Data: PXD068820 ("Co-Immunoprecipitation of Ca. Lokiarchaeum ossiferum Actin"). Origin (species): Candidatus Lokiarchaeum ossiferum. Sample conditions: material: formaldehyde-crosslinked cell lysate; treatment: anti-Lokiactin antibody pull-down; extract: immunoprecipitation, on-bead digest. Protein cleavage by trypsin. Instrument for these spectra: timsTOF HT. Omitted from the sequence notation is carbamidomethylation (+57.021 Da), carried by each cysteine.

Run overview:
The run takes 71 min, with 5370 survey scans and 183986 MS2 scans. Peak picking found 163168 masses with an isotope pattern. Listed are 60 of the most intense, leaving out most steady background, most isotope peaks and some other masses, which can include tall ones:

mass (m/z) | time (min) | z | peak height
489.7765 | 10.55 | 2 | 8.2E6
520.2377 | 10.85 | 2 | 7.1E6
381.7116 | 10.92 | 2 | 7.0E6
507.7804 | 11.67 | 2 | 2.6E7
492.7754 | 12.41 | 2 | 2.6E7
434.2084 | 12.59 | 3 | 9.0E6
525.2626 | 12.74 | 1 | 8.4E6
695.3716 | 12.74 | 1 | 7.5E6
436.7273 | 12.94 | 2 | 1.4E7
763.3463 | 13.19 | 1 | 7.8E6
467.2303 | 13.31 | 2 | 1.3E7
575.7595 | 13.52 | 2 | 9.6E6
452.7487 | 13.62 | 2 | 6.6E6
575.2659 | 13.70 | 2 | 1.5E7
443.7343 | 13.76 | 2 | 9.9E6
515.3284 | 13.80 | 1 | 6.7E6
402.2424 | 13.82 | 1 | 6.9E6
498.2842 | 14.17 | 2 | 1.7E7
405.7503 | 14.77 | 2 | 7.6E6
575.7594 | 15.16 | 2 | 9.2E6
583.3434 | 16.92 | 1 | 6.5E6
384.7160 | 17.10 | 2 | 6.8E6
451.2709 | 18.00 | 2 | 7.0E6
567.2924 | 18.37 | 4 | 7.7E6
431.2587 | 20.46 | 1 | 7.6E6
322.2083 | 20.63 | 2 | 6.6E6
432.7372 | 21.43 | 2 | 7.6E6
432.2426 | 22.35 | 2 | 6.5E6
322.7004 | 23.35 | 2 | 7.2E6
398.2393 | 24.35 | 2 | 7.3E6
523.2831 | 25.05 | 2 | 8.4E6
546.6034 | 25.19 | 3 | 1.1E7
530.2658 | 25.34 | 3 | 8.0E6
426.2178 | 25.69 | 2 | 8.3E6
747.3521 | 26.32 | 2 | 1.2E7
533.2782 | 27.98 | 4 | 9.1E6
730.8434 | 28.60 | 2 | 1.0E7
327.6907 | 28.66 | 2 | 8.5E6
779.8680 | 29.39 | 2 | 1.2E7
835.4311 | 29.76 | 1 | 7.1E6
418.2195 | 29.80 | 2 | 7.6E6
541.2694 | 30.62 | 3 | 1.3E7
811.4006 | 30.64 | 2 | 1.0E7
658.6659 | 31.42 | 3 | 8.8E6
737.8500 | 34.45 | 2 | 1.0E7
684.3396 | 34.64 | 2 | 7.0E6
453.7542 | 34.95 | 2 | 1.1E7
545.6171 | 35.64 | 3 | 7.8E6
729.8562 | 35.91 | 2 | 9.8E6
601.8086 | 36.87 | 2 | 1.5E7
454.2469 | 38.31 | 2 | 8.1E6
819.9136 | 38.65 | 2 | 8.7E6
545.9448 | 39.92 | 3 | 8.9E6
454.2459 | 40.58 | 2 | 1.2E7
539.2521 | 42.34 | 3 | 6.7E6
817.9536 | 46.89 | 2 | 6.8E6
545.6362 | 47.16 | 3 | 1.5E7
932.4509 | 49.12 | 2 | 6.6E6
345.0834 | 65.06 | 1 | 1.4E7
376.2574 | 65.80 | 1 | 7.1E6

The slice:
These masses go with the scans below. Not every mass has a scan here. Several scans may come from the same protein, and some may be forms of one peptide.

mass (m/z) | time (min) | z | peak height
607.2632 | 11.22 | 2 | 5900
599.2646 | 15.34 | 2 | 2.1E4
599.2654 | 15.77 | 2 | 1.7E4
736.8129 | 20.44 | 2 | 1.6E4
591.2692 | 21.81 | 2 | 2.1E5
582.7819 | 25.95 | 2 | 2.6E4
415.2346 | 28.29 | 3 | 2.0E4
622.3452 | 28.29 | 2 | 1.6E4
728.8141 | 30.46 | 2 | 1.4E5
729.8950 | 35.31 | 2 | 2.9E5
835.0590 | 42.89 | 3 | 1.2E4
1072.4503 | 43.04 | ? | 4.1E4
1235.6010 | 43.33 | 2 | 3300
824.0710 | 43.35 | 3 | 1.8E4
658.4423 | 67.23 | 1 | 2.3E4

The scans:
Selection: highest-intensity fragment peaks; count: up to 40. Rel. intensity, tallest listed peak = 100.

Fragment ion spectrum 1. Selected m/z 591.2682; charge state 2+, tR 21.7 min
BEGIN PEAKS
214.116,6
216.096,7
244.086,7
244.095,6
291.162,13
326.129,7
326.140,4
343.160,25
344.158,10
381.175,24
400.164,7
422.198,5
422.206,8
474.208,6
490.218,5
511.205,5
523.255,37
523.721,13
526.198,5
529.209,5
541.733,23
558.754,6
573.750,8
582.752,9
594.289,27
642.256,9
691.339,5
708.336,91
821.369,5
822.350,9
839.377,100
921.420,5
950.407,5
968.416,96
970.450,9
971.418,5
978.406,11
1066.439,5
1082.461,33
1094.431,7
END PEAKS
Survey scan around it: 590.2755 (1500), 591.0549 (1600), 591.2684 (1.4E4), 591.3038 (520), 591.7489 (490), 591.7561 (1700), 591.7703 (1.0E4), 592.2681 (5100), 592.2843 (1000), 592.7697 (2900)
Likeliest peptide: VNEMNATMGSK, probability 99%
From: Chromosome partition protein Smc (NEF87_004941, A0ABY6HYP9)
Peaks accounted for:
  214.116 b2
  291.162 y3
  326.140 b3-NH3
  343.160 b3
  422.206 y4
  474.208 b4
  523.255 y5
  541.733 y10++
  582.752 prec-NH3++
  594.289 y6
  642.256 b6-NH3
  708.336 y7
  821.369 y8-H2O
  822.350 y8-NH3
  839.377 y8
  950.407 y9-H2O
  968.416 y9
  1082.461 y10

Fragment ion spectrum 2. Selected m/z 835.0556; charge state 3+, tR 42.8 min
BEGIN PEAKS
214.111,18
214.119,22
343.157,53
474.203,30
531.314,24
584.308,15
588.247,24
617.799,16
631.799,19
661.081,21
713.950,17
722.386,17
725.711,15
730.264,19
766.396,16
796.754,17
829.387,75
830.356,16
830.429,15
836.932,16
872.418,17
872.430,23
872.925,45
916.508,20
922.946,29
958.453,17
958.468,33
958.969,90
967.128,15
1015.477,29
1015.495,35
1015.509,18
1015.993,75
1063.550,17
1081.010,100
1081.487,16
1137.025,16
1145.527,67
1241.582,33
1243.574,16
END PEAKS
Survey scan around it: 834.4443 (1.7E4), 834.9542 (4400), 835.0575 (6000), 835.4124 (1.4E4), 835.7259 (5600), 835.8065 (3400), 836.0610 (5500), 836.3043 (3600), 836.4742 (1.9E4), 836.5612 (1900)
Likeliest peptide: VNEMNATMGSKVEEFNNYVAQK, probability 90%
From: Chromosome partition protein Smc (NEF87_004941, A0ABY6HYP9)
Peaks accounted for:
  214.119 b2
  474.203 b4
  588.247 b5
  631.799 b12++
  722.386 y6
  829.387 prec-NH3+++
  872.418 y15++
  922.946 y16++
  958.468 y17++
  1015.495 y18++
  1015.993 y18++ isotope
  1081.010 y19++
  1137.025 y20-NH3++
  1145.527 y20++
  1241.582 y10

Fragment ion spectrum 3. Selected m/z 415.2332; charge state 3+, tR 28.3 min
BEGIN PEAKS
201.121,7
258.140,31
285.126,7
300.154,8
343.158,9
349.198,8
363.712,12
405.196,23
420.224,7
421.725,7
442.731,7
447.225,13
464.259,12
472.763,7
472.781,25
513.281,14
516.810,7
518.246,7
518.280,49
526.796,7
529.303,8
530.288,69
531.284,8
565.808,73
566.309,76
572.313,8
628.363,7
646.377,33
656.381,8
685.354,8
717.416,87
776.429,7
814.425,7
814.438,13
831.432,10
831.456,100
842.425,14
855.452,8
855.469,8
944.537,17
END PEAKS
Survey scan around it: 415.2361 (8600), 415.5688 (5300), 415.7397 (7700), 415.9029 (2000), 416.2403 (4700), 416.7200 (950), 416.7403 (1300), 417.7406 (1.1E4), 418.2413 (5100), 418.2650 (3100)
Likeliest peptide: IADLNAKLEEK, probability 99%
From: Chromosome partition protein Smc (NEF87_004941, A0ABY6HYP9)
Peaks accounted for:
  258.140 y2-H2O
  300.154 b3
  363.712 b7++
  405.196 y3
  464.259 y8-NH3++
  472.781 y8++
  518.280 y4
  530.288 y9++
  565.808 y10++
  566.309 y10++ isotope
  628.363 y5-H2O
  646.377 y5
  717.416 y6
  814.425 y7-NH3
  831.456 y7
  944.537 y8

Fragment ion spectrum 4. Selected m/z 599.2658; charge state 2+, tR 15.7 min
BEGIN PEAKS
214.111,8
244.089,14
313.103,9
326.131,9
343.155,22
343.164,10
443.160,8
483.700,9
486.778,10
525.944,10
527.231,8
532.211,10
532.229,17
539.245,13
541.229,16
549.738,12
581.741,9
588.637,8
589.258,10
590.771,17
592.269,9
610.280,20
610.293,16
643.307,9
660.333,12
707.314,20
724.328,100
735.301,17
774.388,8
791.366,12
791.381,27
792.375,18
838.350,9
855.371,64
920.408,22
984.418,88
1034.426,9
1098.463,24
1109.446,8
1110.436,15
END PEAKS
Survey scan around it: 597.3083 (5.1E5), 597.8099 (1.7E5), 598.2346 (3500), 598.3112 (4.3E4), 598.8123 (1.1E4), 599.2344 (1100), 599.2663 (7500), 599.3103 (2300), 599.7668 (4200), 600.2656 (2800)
Relative to scan 1, this peptide measures about 16.00 Da heavier. The peaks in common include that scan's b3. Shifted by that mass: that scan's y5 to 539.245, y6 to 610.280, y7 to 724.328, y8 to 855.371, y9 to 984.418.
Likeliest peptide: VNEMNATM(ox)GSK, probability 99%
From: Chromosome partition protein Smc (NEF87_004941, A0ABY6HYP9)
Peaks accounted for:
  326.131 b3-NH3
  343.164 b3
  483.700 y9-H2O++
  539.245 y5
  541.229 y10-NH3++
  549.738 y10++
  592.269 y6-H2O
  610.280 y6
  660.333 y7-CH4SO
  707.314 y7-NH3
  724.328 y7
  838.350 y8-NH3
  855.371 y8
  984.418 y9
  1098.463 y10

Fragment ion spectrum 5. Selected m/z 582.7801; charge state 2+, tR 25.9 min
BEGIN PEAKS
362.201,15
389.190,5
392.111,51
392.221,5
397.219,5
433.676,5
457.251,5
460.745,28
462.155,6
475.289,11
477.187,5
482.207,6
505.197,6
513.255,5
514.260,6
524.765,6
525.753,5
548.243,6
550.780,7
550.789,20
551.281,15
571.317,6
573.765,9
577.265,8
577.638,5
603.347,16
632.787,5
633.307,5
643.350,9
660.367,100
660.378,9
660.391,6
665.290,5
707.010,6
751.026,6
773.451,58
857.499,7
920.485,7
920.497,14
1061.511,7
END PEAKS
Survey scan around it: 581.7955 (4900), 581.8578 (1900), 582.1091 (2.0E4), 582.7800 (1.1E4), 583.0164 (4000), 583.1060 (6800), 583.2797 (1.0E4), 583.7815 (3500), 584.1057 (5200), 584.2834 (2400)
Likeliest peptide: DEM(ox)IGQLNTK, probability 99%
From: Chromosome partition protein Smc (NEF87_004941, A0ABY6HYP9)
Peaks accounted for:
  362.201 y3
  392.111 b3
  460.745 y8++
  475.289 y4
  505.197 b4
  550.780 prec-CH4SO++
  603.347 y5
  660.367 y6
  773.451 y7
  920.485 y8

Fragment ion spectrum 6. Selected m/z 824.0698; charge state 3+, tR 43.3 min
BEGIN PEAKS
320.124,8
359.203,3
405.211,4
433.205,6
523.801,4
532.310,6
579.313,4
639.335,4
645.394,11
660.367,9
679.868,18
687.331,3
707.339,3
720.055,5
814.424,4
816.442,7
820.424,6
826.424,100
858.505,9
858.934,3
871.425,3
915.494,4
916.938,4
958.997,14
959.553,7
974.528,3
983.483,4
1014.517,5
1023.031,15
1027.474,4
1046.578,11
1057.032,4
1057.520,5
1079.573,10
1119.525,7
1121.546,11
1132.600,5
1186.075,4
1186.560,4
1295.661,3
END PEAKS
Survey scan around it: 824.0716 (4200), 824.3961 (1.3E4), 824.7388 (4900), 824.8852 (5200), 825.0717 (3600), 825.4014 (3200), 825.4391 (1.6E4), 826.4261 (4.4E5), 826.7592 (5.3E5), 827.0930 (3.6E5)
Likeliest peptide: VEEFNNYVAQKDEMIGQLNTK, probability 90%
From: Chromosome partition protein Smc (NEF87_004941, A0ABY6HYP9)
Peaks accounted for:
  660.367 y6
  983.483 y17++
  1057.032 y18++
  1121.546 y19++
  1186.075 y20++

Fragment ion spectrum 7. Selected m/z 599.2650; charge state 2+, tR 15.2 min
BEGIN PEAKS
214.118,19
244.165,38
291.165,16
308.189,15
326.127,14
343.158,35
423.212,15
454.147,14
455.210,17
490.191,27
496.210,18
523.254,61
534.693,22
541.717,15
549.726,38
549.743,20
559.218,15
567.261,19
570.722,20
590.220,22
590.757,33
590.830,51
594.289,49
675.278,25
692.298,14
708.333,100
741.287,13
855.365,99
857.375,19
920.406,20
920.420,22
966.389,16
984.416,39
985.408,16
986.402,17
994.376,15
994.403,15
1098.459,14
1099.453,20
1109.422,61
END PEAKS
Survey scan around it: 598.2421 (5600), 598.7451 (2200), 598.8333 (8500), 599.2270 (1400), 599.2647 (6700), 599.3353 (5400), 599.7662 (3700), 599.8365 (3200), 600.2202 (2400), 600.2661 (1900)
Same precursor as scan 4. A modification may sit on another residue here, which would move the fragments between the two sites. The peaks in common include that scan's b3, y8, y9, y10 and y10++.
Likeliest peptide: VNEM(ox)NATMGSK, probability 99%
From: Chromosome partition protein Smc (NEF87_004941, A0ABY6HYP9)
Peaks accounted for:
  214.118 b2
  291.165 y3
  343.158 b3
  490.191 b4
  523.254 y5
  549.726 y10++
  567.261 prec-CH4SO++
  590.757 prec-NH3++
  594.289 y6
  675.278 b6
  708.333 y7
  855.365 y8
  920.406 y9-CH4SO
  966.389 y9-H2O
  984.416 y9
  1098.459 y10

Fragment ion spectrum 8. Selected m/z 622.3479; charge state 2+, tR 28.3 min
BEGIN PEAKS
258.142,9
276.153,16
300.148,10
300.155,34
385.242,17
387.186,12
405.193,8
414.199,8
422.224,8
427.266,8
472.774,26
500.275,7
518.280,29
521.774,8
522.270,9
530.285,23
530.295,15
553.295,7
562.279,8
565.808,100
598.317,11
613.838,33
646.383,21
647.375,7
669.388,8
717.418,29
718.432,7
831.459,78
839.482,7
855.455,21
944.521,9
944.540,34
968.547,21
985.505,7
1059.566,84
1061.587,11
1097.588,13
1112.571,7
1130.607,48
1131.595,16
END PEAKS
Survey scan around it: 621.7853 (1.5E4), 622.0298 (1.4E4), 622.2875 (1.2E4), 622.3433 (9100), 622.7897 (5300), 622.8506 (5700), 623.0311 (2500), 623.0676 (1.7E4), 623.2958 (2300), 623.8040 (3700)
The same neutral mass as scan 3, in a different charge state and at about the same time. Recurring here: scan 3's y4, y5, y6, y7, y8, y8++, y9++ and y10++.
Likeliest peptide: IADLNAKLEEK, probability 99%
From: Chromosome partition protein Smc (NEF87_004941, A0ABY6HYP9)
Peaks accounted for:
  258.142 y2-H2O
  276.153 y2
  300.155 b3
  387.186 y3-H2O
  405.193 y3
  414.199 internal-ADLN
  427.266 internal-LNAK
  472.774 y8++
  500.275 y4-H2O
  518.280 y4
  521.774 y9-NH3++
  530.285 y9++
  565.808 y10++
  598.317 b6
  613.838 prec-NH3++
  646.383 y5
  717.418 y6
  831.459 y7
  839.482 b8
  944.540 y8
  968.547 b9
  1059.566 y9
  1097.588 b10
  1130.607 y10

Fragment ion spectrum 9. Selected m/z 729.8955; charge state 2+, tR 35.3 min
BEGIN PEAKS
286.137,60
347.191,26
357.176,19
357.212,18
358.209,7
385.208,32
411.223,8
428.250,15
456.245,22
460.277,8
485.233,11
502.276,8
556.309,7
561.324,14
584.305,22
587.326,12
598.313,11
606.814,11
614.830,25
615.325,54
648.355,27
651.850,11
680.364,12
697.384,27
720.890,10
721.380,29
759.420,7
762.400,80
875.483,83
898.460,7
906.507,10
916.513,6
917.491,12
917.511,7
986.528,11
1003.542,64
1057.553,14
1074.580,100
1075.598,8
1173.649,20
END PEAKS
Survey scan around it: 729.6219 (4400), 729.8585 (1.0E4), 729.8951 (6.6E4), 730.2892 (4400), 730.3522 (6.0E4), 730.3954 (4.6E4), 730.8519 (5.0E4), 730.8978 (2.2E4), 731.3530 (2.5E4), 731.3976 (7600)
Likeliest peptide: VGEVAQLNSTIEAK, probability 99%
From: Chromosome partition protein Smc (NEF87_004941, A0ABY6HYP9)
Peaks accounted for:
  286.137 b3
  347.191 y3
  357.176 internal-GEVA
  357.212 a4
  385.208 b4
  428.250 a5
  456.245 b5
  460.277 y4
  502.276 y9++
  556.309 a6
  561.324 y5
  584.305 b6
  587.326 y11++
  648.355 y6
  651.850 y12++
  680.364 y13++
  697.384 b7
  720.890 prec-H2O++
  721.380 prec-NH3++
  762.400 y7
  875.483 y8
  898.460 b9
  1003.542 y9
  1057.553 y10-NH3
  1074.580 y10
  1173.649 y11

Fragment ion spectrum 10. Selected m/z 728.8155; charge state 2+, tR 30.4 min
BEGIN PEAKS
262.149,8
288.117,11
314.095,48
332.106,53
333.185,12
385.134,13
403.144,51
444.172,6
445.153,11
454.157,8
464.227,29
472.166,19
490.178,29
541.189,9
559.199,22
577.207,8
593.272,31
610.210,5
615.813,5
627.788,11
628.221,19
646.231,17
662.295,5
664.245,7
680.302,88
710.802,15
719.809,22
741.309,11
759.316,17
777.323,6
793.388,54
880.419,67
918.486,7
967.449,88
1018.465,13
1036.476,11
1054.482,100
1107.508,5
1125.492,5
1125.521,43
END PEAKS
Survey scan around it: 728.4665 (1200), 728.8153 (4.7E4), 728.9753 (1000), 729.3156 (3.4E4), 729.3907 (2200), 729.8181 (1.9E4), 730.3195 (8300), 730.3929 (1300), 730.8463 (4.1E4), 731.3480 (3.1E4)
Likeliest peptide: DSEASSSLSEMASR, probability 99%
From: Chromosome partition protein Smc (NEF87_004941, A0ABY6HYP9)
Peaks accounted for:
  262.149 y2
  288.117 internal-SEA
  314.095 b3-H2O
  332.106 b3
  333.185 y3
  385.134 b4-H2O
  403.144 b4
  464.227 y4
  472.166 b5-H2O
  490.178 b5
  559.199 b6-H2O
  577.207 b6
  593.272 y5
  627.788 y12++
  646.231 b7-H2O
  662.295 y6-H2O
  664.245 b7
  680.302 y6
  719.809 prec-H2O++
  759.316 b8-H2O
  777.323 b8
  793.388 y7
  880.419 y8
  967.449 y9
  1036.476 y10-H2O
  1054.482 y10
  1107.508 y11-H2O
  1125.521 y11

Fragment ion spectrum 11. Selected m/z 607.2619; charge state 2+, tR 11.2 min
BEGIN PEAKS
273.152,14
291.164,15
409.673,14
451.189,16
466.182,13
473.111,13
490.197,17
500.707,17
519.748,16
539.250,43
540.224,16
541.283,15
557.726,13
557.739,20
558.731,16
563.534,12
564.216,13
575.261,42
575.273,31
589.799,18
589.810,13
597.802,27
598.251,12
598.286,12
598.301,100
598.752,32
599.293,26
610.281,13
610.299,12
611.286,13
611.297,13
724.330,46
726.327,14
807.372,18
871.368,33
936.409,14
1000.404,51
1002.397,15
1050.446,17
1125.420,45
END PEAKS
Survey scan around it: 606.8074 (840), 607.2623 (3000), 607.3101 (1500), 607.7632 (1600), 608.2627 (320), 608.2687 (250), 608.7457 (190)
Compared with scan 4, this peptide measures about 15.99 Da heavier. The peaks in common include that scan's y5, y6 and y7. Moved by the same mass, divided by the ion's charge: that scan's y8 to 871.368, y9 to 1000.404, y10++ to 557.726.
Likeliest peptide: VNEM(ox)NATM(ox)GSK, probability 99%
From: Chromosome partition protein Smc (NEF87_004941, A0ABY6HYP9)
Peaks accounted for:
  273.152 y3-H2O
  291.164 y3
  490.197 b4
  500.707 y9++
  539.250 y5
  557.726 y10++
  575.261 prec-CH4SO++
  598.251 prec-H2O++
  598.752 prec-NH3++
  610.281 y6
  724.330 y7
  807.372 y8-CH4SO
  871.368 y8
  936.409 y9-CH4SO
  1000.404 y9
  1050.446 y10-CH4SO

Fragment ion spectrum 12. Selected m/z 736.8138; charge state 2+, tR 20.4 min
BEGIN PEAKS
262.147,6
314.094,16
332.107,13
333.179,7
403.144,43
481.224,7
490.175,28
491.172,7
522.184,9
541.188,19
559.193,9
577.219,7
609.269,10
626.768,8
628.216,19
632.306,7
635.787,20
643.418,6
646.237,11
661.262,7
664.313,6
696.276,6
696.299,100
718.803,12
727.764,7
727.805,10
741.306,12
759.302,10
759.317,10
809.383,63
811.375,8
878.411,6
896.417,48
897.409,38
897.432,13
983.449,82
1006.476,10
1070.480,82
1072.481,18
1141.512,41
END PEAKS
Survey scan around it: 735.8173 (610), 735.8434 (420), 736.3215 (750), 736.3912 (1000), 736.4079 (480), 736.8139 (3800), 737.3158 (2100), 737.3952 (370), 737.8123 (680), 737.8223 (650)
Compared with scan 10, the neutral mass is about 16.00 Da heavier. Recurring here: that scan's b3, b4, b5, b6 and y2. Shifted by that mass: that scan's y5 to 609.269, y6 to 696.299, y7 to 809.383, y8 to 896.417, y9 to 983.449.
Likeliest peptide: DSEASSSLSEM(ox)ASR, probability 99%
From: Chromosome partition protein Smc (NEF87_004941, A0ABY6HYP9)
Peaks accounted for:
  262.147 y2
  314.094 b3-H2O
  332.107 b3
  403.144 b4
  490.175 b5
  559.193 b6-H2O
  577.219 b6
  609.269 y5
  626.768 y12-H2O++
  635.787 y12++
  646.237 b7-H2O
  696.299 y6
  727.805 prec-H2O++
  759.317 b8-H2O
  809.383 y7
  878.411 y8-H2O
  896.417 y8
  983.449 y9
  1006.476 y10-CH4SO
  1070.480 y10
  1141.512 y11

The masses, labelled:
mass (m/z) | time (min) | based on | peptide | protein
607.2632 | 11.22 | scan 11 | VNEM(ox)NATM(ox)GSK | Chromosome partition protein Smc (A0ABY6HYP9)
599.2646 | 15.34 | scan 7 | VNEM(ox)NATMGSK | Chromosome partition protein Smc (A0ABY6HYP9)
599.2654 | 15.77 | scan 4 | VNEMNATM(ox)GSK | Chromosome partition protein Smc (A0ABY6HYP9)
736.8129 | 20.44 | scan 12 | DSEASSSLSEM(ox)ASR | Chromosome partition protein Smc (A0ABY6HYP9)
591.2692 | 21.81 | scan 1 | VNEMNATMGSK | Chromosome partition protein Smc (A0ABY6HYP9)
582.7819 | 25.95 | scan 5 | DEM(ox)IGQLNTK | Chromosome partition protein Smc (A0ABY6HYP9)
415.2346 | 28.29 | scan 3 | IADLNAKLEEK | Chromosome partition protein Smc (A0ABY6HYP9)
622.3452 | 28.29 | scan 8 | IADLNAKLEEK | Chromosome partition protein Smc (A0ABY6HYP9)
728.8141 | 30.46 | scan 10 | DSEASSSLSEMASR | Chromosome partition protein Smc (A0ABY6HYP9)
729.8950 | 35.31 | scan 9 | VGEVAQLNSTIEAK | Chromosome partition protein Smc (A0ABY6HYP9)
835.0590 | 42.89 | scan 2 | VNEMNATMGSKVEEFNNYVAQK | Chromosome partition protein Smc (A0ABY6HYP9)
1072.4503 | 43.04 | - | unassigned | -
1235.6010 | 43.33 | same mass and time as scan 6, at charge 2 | VEEFNNYVAQKDEMIGQLNTK | Chromosome partition protein Smc (A0ABY6HYP9)
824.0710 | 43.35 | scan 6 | VEEFNNYVAQKDEMIGQLNTK | Chromosome partition protein Smc (A0ABY6HYP9)
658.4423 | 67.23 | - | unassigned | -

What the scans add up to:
- Scans 1, 2, 3, 4, 5, 6, 7, 8, 9, 10, 11 and 12: 7 peptides of Chromosome partition protein Smc (NEF87_004941, A0ABY6HYP9). These scans cover residues 188-201 and 205-261 of its 404 residues.